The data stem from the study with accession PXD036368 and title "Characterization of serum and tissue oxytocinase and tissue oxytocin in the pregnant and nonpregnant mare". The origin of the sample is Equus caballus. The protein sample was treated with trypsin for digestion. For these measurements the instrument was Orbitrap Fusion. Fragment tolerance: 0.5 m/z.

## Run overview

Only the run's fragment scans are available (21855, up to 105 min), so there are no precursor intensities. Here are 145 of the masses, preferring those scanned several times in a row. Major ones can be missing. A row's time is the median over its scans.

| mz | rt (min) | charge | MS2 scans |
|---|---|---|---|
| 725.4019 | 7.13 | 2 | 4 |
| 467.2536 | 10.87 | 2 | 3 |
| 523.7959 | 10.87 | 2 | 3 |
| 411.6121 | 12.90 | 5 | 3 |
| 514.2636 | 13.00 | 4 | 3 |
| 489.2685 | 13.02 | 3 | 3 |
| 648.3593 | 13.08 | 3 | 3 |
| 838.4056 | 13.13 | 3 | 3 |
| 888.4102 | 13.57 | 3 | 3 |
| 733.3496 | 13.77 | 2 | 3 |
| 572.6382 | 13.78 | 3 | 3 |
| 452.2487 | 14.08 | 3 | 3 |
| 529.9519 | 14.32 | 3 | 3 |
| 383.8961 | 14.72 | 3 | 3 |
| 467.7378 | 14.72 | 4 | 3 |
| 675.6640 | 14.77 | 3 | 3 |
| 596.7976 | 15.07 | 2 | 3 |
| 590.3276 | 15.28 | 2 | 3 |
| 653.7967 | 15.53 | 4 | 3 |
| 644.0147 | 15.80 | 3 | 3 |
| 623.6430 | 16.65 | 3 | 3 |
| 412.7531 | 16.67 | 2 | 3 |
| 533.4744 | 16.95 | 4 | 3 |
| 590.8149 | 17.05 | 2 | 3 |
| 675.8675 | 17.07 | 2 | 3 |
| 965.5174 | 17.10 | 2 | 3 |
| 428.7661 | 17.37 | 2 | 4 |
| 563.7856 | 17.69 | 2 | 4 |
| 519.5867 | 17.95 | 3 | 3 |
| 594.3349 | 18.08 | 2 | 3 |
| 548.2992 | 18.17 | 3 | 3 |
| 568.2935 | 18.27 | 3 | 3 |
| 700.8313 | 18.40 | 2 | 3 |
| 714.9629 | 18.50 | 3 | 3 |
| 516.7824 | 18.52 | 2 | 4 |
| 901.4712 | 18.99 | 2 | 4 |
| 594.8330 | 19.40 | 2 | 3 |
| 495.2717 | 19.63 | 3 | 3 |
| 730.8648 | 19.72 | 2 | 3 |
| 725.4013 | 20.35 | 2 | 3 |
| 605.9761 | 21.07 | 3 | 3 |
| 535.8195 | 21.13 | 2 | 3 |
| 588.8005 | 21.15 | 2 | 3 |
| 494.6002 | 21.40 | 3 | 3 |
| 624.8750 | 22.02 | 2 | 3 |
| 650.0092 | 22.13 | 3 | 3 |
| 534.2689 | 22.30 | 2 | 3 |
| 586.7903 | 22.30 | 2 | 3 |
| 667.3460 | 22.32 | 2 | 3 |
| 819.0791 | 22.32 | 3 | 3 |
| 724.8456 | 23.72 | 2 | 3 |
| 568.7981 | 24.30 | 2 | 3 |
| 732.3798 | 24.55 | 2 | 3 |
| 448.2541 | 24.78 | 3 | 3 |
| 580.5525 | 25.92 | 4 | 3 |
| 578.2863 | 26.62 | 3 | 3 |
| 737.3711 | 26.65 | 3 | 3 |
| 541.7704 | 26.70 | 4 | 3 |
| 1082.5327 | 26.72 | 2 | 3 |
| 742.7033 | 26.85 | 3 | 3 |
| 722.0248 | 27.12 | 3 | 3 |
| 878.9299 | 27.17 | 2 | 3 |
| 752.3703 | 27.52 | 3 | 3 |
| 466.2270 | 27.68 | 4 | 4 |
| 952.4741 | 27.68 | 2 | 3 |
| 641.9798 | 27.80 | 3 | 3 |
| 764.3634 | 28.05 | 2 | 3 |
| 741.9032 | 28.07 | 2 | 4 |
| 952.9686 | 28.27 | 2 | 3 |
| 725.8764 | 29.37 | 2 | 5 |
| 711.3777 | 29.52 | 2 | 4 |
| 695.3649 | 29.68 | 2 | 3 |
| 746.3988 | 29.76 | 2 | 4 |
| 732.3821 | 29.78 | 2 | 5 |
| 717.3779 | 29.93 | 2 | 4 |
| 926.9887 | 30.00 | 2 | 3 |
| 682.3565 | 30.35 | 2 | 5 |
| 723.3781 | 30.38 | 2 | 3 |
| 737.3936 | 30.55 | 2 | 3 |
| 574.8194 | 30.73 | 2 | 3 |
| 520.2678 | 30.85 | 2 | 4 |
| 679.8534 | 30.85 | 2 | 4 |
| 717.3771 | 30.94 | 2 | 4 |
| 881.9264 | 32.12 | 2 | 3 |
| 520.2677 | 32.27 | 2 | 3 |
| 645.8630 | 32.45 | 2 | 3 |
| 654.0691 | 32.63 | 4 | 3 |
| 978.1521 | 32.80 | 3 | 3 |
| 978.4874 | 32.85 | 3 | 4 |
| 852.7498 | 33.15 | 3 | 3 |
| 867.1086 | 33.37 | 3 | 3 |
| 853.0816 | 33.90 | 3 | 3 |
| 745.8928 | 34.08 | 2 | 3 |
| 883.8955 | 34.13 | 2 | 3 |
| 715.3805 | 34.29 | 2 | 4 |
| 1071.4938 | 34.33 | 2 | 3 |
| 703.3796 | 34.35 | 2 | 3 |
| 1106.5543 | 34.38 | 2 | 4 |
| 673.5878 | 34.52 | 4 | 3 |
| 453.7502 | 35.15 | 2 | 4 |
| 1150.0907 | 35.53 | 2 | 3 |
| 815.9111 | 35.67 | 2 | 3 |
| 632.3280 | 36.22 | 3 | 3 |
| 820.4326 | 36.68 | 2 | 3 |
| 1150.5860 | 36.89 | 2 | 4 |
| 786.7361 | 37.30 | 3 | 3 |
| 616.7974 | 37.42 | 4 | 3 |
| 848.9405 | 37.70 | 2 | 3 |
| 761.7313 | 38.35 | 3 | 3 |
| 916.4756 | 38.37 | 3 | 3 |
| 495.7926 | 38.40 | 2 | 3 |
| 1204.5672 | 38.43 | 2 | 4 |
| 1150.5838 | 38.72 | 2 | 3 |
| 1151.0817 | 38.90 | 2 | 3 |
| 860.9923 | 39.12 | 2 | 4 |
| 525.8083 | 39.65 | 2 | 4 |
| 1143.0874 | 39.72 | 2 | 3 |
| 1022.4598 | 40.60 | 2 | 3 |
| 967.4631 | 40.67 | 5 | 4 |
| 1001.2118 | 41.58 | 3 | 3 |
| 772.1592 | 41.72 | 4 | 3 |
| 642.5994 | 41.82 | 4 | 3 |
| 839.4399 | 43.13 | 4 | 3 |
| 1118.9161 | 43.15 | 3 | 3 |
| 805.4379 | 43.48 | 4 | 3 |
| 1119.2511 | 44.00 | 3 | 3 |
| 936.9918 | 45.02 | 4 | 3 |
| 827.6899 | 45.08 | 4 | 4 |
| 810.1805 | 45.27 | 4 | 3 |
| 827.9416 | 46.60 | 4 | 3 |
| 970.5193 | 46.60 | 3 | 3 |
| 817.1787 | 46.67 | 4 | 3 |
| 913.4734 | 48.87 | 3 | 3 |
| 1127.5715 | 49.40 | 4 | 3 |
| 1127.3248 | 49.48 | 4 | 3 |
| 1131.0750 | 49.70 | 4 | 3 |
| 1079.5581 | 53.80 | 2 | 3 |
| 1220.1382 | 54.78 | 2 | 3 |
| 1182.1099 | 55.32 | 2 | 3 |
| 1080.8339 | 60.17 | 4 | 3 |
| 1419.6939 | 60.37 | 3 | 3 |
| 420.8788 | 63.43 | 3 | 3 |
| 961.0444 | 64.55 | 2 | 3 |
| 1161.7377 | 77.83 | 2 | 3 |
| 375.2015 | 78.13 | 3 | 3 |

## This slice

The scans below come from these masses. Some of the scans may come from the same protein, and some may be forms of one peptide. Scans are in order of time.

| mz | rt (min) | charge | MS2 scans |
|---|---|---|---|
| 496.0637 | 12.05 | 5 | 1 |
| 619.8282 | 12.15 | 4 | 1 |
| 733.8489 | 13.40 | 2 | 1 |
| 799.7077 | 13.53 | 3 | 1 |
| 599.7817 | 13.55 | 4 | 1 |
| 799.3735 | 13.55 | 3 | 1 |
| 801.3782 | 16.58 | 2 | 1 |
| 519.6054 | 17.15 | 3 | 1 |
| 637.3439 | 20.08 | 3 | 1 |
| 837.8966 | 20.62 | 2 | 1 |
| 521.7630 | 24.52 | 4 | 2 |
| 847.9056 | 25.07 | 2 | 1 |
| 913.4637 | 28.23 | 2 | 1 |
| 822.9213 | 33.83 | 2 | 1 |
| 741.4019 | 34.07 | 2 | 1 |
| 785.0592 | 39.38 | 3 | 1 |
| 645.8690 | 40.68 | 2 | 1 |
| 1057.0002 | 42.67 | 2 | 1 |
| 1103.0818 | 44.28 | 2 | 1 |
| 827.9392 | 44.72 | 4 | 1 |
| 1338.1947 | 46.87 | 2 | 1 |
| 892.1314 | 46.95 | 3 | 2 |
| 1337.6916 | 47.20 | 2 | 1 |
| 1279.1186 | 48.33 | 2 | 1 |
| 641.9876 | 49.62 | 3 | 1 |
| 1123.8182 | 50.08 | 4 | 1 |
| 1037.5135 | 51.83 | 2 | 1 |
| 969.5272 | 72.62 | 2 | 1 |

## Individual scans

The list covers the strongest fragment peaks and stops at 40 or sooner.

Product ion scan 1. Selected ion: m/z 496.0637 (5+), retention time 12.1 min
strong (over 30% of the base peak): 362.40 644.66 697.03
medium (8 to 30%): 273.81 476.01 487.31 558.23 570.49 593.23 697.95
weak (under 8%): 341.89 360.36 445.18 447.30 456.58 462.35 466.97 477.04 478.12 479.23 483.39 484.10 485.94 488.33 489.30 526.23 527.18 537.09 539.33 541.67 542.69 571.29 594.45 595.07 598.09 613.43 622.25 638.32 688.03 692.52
Assignments: 273.81 y5++ | 360.36 y3 | 447.30 y4 | 593.23 y17+++ | 613.43 b6 | 644.66 b19+++ | 692.52 y13++ | 697.03 b14++
Suggested sequence: TPDGNKSPAPKPSDLRPGDVSGKR [strong, 90%]

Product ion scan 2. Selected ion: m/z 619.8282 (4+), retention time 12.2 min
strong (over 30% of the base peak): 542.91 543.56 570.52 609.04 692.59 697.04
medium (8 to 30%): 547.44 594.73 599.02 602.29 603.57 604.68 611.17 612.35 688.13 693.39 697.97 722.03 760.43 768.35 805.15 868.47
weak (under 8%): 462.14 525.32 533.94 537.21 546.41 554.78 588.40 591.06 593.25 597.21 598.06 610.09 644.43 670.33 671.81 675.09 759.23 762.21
Assignments: 542.91 y10++ | 546.41 y5 | 547.44 b11++ | 692.59 y13++ | 697.04 b14++ | 722.03 y21+++ | 760.43 y22+++ | 768.35 b23+++ | 805.15 y15++ | 868.47 b9
Suggested sequence: TPDGNKSPAPKPSDLRPGDVSGKR [strong, 90%]

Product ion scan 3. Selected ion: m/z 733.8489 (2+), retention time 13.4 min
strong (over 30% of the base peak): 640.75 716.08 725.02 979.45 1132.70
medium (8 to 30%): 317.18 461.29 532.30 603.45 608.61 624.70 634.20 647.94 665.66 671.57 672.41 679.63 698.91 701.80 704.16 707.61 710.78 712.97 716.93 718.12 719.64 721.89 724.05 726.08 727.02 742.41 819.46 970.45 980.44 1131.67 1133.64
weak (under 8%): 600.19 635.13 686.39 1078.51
Assignments: 461.29 y4 | 532.30 y5 | 603.45 y6 | 725.02 prec-H2O++ | 819.46 y8 | 979.45 y9 | 980.44 y9 M+1 | 1078.51 y10
Suggested sequence: LSTSVC[Carbamidomethyl]TDAAGQTR [very strong, 99%]

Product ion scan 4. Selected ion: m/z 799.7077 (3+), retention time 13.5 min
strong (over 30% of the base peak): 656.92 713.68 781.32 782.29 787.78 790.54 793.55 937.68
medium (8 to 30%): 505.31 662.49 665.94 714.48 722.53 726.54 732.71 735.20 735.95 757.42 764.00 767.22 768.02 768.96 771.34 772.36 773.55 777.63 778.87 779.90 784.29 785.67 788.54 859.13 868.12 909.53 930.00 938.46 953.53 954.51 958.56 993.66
Assignments: 505.31 b5-H2O | 656.92 b12-H2O++ | 662.49 y7 | 665.94 b12++ | 722.53 b13++ | 773.55 b8-NH3 or y8-NH3 | 790.54 y8 or b8 | 793.55 prec-H2O+++ | 868.12 b15++ | 937.68 y17++ | 953.53 y9 | 954.51 y9 M+1
Suggested sequence: EAGHQGPLHQC[Carbamidomethyl]DIYQSTQAGAK at M+1 [moderate, 80%]

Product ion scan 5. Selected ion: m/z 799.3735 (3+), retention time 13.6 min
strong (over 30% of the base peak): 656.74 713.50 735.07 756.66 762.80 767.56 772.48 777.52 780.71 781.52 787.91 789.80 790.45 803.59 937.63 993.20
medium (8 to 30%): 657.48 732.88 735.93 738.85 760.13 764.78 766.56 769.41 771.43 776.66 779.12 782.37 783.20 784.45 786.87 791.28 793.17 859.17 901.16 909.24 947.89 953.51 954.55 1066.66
Assignments: 732.88 y20+++ | 756.66 y21+++ | 790.45 y8 or b8 | 909.24 y16++ | 937.63 y17++ | 953.51 y9 | 1066.66 y10
Suggested sequence: EAGHQGPLHQC[Carbamidomethyl]DIYQSTQAGAK [strong, 90%]

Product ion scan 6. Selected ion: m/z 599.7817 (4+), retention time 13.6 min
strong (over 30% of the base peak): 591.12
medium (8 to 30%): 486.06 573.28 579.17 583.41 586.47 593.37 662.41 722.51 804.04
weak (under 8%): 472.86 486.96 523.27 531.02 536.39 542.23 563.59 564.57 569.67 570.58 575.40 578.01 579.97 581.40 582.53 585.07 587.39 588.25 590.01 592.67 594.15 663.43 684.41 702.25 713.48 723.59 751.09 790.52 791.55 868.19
Assignments: 523.27 b5 | 575.40 y6 | 579.17 b15+++ | 591.12 y11++ | 662.41 y7 | 663.43 y7 M+1 | 722.51 b13++ | 804.04 b14++ or y14++
Suggested sequence: EAGHQGPLHQC[Carbamidomethyl]DIYQSTQAGAK [very strong, 99%]

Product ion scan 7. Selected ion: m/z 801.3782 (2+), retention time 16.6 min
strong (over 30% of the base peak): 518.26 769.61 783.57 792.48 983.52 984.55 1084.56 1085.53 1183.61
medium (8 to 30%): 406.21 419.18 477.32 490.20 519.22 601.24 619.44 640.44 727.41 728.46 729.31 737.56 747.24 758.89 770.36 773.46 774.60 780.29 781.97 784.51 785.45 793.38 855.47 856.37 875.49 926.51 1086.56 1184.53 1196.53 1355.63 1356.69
Assignments: 406.21 y4 | 419.18 b4 | 477.32 y5 | 490.20 a5 | 518.26 b5 | 519.22 b5 M+1 | 601.24 b6-H2O | 619.44 b6 | 640.44 y6 | 727.41 y7 | 728.46 y7 M+1 | 747.24 b8 | 792.48 prec-H2O++ | 855.47 y8 | 856.37 y8 M+1 | 875.49 b9 | 926.51 y9 | 983.52 y10 | 984.55 y10 M+1 | 1084.56 y11 | 1085.53 y11 M+1 | 1183.61 y12 | 1184.53 y12 M+1 | 1196.53 b12 | 1355.63 y14 | 1356.69 y14 M+1
Suggested sequence: M[Oxidation]VGDVTGAQSYASTAK [very strong, 99%]

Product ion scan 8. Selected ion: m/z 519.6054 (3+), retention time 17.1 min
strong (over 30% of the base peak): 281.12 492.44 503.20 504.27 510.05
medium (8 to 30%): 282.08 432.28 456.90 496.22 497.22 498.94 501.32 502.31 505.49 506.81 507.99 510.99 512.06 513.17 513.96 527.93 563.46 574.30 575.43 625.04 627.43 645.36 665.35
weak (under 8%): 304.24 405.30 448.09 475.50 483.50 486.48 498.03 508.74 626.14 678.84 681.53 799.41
Assignments: 304.24 y2 | 432.28 y3 | 456.90 b8++ | 483.50 b9-H2O++ | 492.44 b9++ | 496.22 y13+++ | 503.20 y4 | 504.27 y4 M+1 | 527.93 b10++ | 563.46 b11++ | 574.30 y5 | 575.43 y5 M+1 | 627.43 b12++ or y6-H2O | 645.36 y6 | 665.35 y12++ | 799.41 b7
Suggested sequence: ARIEAEEIAAAQER [very strong, 99%]

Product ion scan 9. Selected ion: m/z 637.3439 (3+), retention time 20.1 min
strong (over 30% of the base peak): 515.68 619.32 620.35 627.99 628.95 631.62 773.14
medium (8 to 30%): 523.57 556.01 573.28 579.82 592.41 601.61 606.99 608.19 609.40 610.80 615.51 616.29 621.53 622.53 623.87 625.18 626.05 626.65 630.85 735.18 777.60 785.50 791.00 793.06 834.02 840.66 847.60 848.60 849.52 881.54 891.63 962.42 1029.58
Assignments: 515.68 y9++ | 627.99 b10++ | 631.62 prec-H2O+++ | 777.60 b13++ | 785.50 y13++ | 834.02 b14++ or y14-H2O++ | 881.54 b7 | 891.63 y15++ | 1029.58 y9
Suggested sequence: KPDQHFKPYLSPDLPK [strong, 90%]

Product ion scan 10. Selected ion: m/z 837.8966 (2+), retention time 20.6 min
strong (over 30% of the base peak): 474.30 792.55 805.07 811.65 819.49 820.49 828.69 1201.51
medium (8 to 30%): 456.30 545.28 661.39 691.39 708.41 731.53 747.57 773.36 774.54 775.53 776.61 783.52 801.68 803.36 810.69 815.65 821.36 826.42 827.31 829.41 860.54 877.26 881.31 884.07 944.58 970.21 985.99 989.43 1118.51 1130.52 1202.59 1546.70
Assignments: 456.30 y4-H2O | 474.30 y4 | 545.28 y5 | 731.53 y6 | 828.69 prec-H2O++ | 860.54 y7 | 944.58 b8 | 989.43 y8 | 1118.51 y9 | 1130.52 b9 | 1201.51 b10 | 1202.59 b10 M+1 | 1546.70 y13
Suggested sequence: KGEELEEEWAPTEK [very strong, 99%]

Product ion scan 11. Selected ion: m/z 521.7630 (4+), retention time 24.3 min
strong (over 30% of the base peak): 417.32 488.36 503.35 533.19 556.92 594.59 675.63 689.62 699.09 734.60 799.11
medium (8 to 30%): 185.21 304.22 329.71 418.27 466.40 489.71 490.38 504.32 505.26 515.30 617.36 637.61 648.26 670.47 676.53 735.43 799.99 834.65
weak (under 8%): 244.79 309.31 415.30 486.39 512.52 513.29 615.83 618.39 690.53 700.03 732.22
Assignments: 244.79 b5++ | 309.31 b6++ | 417.32 b4 | 418.27 b4 M+1 | 488.36 b5 | 490.38 y12+++ | 533.19 y13+++ | 556.92 y14+++ | 617.36 b6 | 618.39 b6 M+1 | 637.61 b17+++ | 670.47 y11++ | 734.60 y12++ | 799.11 y13++ | 834.65 y14++
Suggested sequence: LTSDAEKESVMMFGRNLR [strong, 90%]

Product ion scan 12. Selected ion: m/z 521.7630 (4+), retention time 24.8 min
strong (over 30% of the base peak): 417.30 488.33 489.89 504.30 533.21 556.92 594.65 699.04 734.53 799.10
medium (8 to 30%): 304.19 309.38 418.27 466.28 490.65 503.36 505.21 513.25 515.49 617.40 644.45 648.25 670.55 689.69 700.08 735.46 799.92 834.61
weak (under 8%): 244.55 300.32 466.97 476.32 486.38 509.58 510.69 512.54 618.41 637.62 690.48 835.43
Same precursor as scan 11. Shared peaks include that scan's b6++, b17+++, y11++, y12++, y13++, y13+++, y14++ and y14+++.
Assignments: 309.38 b6++ | 417.30 b4 | 418.27 b4 M+1 | 488.33 b5 | 533.21 y13+++ | 556.92 y14+++ | 617.40 b6 | 618.41 b6 M+1 | 637.62 b17+++ | 670.55 y11++ | 734.53 y12++ | 799.10 y13++ | 834.61 y14++
Suggested sequence: LTSDAEKESVMMFGRNLR [strong, 90%]

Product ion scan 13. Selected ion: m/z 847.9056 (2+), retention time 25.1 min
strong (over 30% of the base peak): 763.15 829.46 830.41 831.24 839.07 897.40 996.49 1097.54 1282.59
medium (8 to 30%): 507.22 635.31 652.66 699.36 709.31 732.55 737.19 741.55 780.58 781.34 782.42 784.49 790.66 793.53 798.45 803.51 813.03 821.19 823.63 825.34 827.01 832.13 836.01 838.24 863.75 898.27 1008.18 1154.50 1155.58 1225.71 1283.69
Assignments: 507.22 y4 | 635.31 y5 | 699.36 b7 | 763.15 y13++ | 782.42 y6 | 798.45 b8 | 839.07 prec-H2O++ | 897.40 y7 | 898.27 y7 M+1 | 996.49 y8 | 1097.54 y9 | 1225.71 y10 | 1282.59 y11 | 1283.69 y11 M+1
Suggested sequence: AVIEGQTVDFQC[Carbamidomethyl]EAK [very strong, 99%]

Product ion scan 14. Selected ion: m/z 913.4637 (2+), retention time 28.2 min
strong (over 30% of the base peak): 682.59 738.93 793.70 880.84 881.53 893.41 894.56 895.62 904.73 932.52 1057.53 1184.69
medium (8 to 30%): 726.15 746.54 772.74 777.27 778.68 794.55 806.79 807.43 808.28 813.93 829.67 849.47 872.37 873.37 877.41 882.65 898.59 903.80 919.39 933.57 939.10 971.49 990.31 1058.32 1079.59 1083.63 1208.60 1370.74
Assignments: 746.54 b6 | 778.68 y6 | 893.41 b7 | 932.52 y8 | 933.57 y8 M+1 | 1079.59 y9 | 1208.60 y10
Suggested sequence: VLM[Oxidation]EKEFPGFLENQK at M+1 [moderate, 80%]

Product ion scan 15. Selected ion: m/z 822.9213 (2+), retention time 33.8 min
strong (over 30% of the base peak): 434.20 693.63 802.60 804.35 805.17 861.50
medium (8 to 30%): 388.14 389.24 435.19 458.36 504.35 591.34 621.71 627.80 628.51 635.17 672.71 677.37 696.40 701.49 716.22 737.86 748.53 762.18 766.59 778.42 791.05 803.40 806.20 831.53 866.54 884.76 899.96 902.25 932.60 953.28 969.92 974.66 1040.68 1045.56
Assignments: 388.14 y4 | 677.37 y7 | 748.53 y8 | 861.50 y9 | 974.66 y10
Suggested sequence: TPSQEQLLAAAM[Oxidation]AAAR [strong, 90%]

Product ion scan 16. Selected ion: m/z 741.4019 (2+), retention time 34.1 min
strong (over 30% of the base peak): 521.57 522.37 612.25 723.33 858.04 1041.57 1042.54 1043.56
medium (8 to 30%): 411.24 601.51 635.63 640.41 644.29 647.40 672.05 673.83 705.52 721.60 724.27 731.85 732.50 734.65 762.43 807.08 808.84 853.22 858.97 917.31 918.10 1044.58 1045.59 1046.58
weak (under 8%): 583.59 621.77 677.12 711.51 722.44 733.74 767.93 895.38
Assignments: no assignments
Suggested sequence: none found

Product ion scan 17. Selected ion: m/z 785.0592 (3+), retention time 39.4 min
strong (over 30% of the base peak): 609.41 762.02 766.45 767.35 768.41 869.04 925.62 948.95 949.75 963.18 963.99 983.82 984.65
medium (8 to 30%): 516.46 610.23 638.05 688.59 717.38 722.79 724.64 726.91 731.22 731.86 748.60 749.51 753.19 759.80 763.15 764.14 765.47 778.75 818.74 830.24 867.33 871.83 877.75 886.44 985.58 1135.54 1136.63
Assignments: 609.41 b10++ | 638.05 b11++ | 688.59 b12++ | 717.38 y5 | 726.91 b18+++ | 762.02 b13++ | 778.75 prec-H2O+++ | 818.74 b14++ | 830.24 y6 | 1135.54 y9
Suggested sequence: HYKDAKDVFLGTFLYEYSR at M+1 [moderate, 70%]

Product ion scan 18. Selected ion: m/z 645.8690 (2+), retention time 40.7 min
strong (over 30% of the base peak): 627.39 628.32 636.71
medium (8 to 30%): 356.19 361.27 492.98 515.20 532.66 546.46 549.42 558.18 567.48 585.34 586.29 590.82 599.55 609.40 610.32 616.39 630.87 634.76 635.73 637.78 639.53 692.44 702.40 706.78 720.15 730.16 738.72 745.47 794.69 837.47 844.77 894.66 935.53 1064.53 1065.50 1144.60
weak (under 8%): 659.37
Assignments: 356.19 b3 | 361.27 y3 | 546.46 y5 | 636.71 prec-H2O++ | 659.37 y6 | 745.47 b6 | 935.53 y8 | 1064.53 y9 | 1065.50 y9 M+1 | 1144.60 b10
Suggested sequence: LLEFELGQLTK [very strong, 99%]

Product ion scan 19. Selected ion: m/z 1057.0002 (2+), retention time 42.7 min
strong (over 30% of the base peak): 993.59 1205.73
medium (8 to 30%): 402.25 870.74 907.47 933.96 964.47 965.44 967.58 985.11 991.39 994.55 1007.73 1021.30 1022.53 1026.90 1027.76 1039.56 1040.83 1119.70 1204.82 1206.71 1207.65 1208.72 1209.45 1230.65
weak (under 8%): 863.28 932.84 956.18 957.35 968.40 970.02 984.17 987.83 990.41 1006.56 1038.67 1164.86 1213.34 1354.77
Assignments: 402.25 y4 | 863.28 y17++ | 907.47 b8 | 956.18 y18++ | 990.41 b9-H2O | 991.39 b9-NH3 | 1006.56 y10
Suggested sequence: DSWNSGIM[Oxidation]TVM[Oxidation]SALSVAPSK [strong, 90%]

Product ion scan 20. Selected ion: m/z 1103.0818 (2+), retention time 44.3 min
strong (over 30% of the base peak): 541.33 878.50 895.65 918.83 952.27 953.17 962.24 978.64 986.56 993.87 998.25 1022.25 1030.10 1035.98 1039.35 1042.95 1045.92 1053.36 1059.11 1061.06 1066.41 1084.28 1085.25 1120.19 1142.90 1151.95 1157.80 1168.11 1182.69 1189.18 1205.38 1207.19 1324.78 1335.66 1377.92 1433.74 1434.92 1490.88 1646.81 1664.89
Assignments: 541.33 y5 | 1433.74 y13 | 1434.92 y13 M+1 | 1490.88 y14 | 1664.89 b16
Suggested sequence: LTAQTEAGPVSDFYALPVGIR [weak, 60%]

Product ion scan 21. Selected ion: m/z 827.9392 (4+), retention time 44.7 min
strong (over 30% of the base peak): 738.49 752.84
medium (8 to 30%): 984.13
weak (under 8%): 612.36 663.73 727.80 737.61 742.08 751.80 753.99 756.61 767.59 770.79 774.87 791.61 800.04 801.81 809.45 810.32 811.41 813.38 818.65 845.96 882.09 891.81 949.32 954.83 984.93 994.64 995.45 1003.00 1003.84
Assignments: no assignments
Suggested sequence: unidentified

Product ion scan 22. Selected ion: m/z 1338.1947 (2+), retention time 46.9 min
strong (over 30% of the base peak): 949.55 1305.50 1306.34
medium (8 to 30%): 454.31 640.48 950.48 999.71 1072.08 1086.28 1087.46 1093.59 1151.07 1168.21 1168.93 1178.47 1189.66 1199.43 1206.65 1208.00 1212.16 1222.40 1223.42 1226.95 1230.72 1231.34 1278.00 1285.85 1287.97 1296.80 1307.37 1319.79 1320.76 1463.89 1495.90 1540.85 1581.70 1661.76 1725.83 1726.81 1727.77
Assignments: 454.31 y4 | 640.48 y6 | 949.55 y9 | 950.48 y9 M+1 | 999.71 y18++ | 1093.59 y11 or b9 | 1189.66 y12-NH3 | 1206.65 y12 | 1222.40 b10 | 1223.42 b10 M+1 | 1230.72 y22++ | 1305.50 y13 | 1581.70 b13 or y15 | 1725.83 b15 | 1726.81 b15 M+1
Suggested sequence: TIPYSDRLFEM[Oxidation]VLGSPPDSVPLPK at M+1 [strong, 90%]

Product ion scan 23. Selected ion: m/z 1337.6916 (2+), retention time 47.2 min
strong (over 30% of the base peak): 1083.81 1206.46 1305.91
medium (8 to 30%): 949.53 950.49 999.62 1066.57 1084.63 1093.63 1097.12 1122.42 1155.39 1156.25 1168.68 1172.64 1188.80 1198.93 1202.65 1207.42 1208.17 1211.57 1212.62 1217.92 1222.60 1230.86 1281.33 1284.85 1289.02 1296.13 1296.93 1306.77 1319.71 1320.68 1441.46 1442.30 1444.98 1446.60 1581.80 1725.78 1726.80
Assignments: 949.53 y9 | 950.49 y9 M+1 | 999.62 y18++ | 1093.63 y11 or b9 | 1206.46 y12 | 1207.42 y12 M+1 | 1222.60 b10 | 1230.86 y22++ | 1305.91 y13 | 1306.77 y13 M+1 | 1581.80 y15 or b13 | 1725.78 b15 | 1726.80 b15 M+1
Suggested sequence: TIPYSDRLFEM[Oxidation]VLGSPPDSVPLPK [strong, 90%]

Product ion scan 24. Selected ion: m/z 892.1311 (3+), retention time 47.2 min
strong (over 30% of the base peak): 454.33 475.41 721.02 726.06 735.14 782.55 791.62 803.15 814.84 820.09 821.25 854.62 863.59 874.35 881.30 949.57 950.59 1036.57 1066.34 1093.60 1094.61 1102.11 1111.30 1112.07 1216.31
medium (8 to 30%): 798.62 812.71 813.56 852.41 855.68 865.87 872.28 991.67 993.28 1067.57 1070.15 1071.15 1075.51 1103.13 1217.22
Assignments: 454.33 y4 | 475.41 b4 or y9++ | 735.14 b12++ | 791.62 y15++ or b13++ | 820.09 b14++ | 852.41 y8 | 863.59 b15++ | 949.57 y9 | 950.59 y9 M+1 | 1036.57 y10 | 1075.51 b9-H2O or y11-H2O | 1093.60 y11 or b9 | 1111.30 b20++ | 1216.31 b22++
Suggested sequence: TIPYSDRLFEM[Oxidation]VLGSPPDSVPLPK [strong, 90%]

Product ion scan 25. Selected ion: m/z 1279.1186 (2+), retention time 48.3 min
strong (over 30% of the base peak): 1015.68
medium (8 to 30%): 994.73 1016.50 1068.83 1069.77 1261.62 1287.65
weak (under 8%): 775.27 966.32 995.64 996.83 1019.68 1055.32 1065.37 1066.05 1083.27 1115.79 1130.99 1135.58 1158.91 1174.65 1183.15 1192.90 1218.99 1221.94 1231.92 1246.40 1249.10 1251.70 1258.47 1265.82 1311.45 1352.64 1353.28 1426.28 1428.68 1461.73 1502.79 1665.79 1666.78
Assignments: 775.27 b8-H2O | 1015.68 y18++ | 1428.68 y12-NH3 | 1502.79 y13 | 1665.79 y14 | 1666.78 y14 M+1
Suggested sequence: AEEVVPPAVYGFSQYVC[Carbamidomethyl]DQTGLK [weak, 60%]

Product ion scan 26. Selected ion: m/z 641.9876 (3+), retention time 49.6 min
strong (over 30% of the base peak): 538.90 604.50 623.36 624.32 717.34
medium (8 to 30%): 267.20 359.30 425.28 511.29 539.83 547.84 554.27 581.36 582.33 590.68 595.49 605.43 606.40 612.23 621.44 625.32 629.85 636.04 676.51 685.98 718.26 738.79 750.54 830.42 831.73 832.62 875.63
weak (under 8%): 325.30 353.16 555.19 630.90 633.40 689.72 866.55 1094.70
Assignments: 359.30 y5++ | 425.28 y3 | 511.29 b5-H2O | 538.90 b10-H2O++ | 547.84 b10++ | 554.27 y4 | 555.19 y4 M+1 | 595.49 b11-H2O++ | 604.50 b11++ | 636.04 prec-H2O+++ | 676.51 b6 | 685.98 b12++ | 717.34 y5 | 718.26 y5 M+1 | 750.54 b13++ | 830.42 y6 | 831.73 b14++ | 866.55 b15-H2O++ | 875.63 b15++ | 1094.70 b10
Suggested sequence: DAKDVFLGTFLYEYSR [very strong, 99%]

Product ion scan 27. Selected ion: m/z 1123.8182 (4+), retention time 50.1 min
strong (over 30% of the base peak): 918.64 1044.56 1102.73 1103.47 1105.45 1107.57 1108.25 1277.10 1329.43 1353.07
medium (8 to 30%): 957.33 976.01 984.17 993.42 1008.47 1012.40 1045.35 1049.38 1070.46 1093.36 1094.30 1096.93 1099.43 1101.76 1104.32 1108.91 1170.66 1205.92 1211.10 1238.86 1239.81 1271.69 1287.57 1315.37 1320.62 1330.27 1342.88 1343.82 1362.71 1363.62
Assignments: no assignments
Suggested sequence: not identified

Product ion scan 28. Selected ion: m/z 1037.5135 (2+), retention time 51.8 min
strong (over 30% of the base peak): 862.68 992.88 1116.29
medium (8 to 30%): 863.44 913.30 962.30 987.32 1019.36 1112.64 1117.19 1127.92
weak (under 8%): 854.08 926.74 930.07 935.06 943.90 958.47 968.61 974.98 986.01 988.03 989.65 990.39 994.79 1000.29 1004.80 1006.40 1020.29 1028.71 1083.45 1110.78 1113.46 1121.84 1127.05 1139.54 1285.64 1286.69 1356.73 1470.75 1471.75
Assignments: 862.68 y17++ | 958.47 b10 | 968.61 y9 | 1285.64 y12 | 1286.69 y12 M+1 | 1356.73 y13 | 1470.75 y14
Suggested sequence: GYEPGVNAGIFNAFATAAFR at M+1 [moderate, 75%]

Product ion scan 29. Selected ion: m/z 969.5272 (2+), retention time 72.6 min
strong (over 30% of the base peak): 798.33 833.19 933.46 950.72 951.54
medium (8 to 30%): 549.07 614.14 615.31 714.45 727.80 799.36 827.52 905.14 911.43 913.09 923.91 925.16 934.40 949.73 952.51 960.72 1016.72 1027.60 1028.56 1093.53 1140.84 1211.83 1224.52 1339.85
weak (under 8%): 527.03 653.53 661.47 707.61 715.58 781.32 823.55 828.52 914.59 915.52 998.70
Assignments: 615.31 y5 | 661.47 y12-H2O++ | 714.45 y6 | 715.58 y6 M+1 | 781.32 b7-NH3 | 798.33 b7 | 799.36 b7 M+1 | 827.52 y7 | 828.52 y7 M+1 | 833.19 y15++ | 911.43 b8 | 913.09 y16++ | 960.72 prec-H2O++ | 1027.60 y9 | 1028.56 y9 M+1 | 1093.53 b10-H2O | 1140.84 y10 | 1211.83 y11 | 1224.52 b11 | 1339.85 y12
Suggested sequence: [Acetyl]-AC[Carbamidomethyl]PLDQAISLLVAIFHK [very strong, 99%]

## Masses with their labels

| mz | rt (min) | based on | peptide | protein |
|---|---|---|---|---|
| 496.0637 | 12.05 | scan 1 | TPDGNKSPAPKPSDLRPGDVSGKR | CALD1 |
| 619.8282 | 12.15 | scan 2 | TPDGNKSPAPKPSDLRPGDVSGKR | CALD1 |
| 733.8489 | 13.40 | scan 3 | LSTSVC[Carbamidomethyl]TDAAGQTR | PXDN |
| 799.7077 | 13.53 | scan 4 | EAGHQGPLHQC[Carbamidomethyl]DIYQSTQAGAK at M+1 (uncertain) | ACE, if the peptide is right |
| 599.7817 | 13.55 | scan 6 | EAGHQGPLHQC[Carbamidomethyl]DIYQSTQAGAK | ACE |
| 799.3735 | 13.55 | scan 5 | EAGHQGPLHQC[Carbamidomethyl]DIYQSTQAGAK | ACE |
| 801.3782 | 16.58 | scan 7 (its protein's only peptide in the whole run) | M[Oxidation]VGDVTGAQSYASTAK | Interferon-induced transmembrane protein 1-like (A0A5F5PP62) (rests on one peptide) |
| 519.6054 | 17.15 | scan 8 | ARIEAEEIAAAQER | CALD1 |
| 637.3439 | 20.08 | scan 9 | KPDQHFKPYLSPDLPK | ENPP3 |
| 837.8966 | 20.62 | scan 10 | KGEELEEEWAPTEK | AEBP1 |
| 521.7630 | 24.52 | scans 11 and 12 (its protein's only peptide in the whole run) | LTSDAEKESVMMFGRNLR | SRBD1 (rests on one peptide) |
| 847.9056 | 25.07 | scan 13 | AVIEGQTVDFQC[Carbamidomethyl]EAK | PXDN |
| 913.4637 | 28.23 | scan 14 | VLM[Oxidation]EKEFPGFLENQK at M+1 (uncertain) | Protein S100-A10 (A0A9L0TBL5), if the peptide is right |
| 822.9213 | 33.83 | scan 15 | TPSQEQLLAAAM[Oxidation]AAAR | AEBP1 |
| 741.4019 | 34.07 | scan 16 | unassigned | - |
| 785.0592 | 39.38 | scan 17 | HYKDAKDVFLGTFLYEYSR at M+1 (uncertain) | ALB, if the peptide is right |
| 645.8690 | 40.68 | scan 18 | LLEFELGQLTK | ROCK1 |
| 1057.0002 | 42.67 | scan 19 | DSWNSGIM[Oxidation]TVM[Oxidation]SALSVAPSK | MICOS13 |
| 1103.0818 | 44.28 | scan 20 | LTAQTEAGPVSDFYALPVGIR (uncertain) | GUSB, if the peptide is right |
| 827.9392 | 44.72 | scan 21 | unassigned | - |
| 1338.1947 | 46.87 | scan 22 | TIPYSDRLFEM[Oxidation]VLGSPPDSVPLPK at M+1 | IMMT |
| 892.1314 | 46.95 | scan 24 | TIPYSDRLFEM[Oxidation]VLGSPPDSVPLPK | IMMT |
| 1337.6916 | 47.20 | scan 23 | TIPYSDRLFEM[Oxidation]VLGSPPDSVPLPK | IMMT |
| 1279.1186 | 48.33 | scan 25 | AEEVVPPAVYGFSQYVC[Carbamidomethyl]DQTGLK (uncertain) | MICOS13, if the peptide is right |
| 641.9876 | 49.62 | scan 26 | DAKDVFLGTFLYEYSR | ALB |
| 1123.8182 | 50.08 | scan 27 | unassigned | - |
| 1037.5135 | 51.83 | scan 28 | GYEPGVNAGIFNAFATAAFR at M+1 (uncertain) | PXDN, if the peptide is right |
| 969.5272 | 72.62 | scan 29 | [Acetyl]-AC[Carbamidomethyl]PLDQAISLLVAIFHK | S100A6 |

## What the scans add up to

- Scans 1, 2 and 8: 2 peptides of Caldesmon 1 (CALD1, A0A3Q2I686). These scans cover residues 293-306 and 774-797 of its 814 residues.
- Scans 3 and 13: 2 peptides of Lactoperoxidase (PXDN, A0A9L0TF86). These scans cover residues 494-508 and 1461-1474 of its 1530 residues. Scan 28 may belong here too.
- Scans 10 and 15: 2 peptides of Adipocyte enhancer-binding protein 1 (AEBP1, F7C2Y5). These scans cover residues 375-388 and 784-799 of its 1146 residues.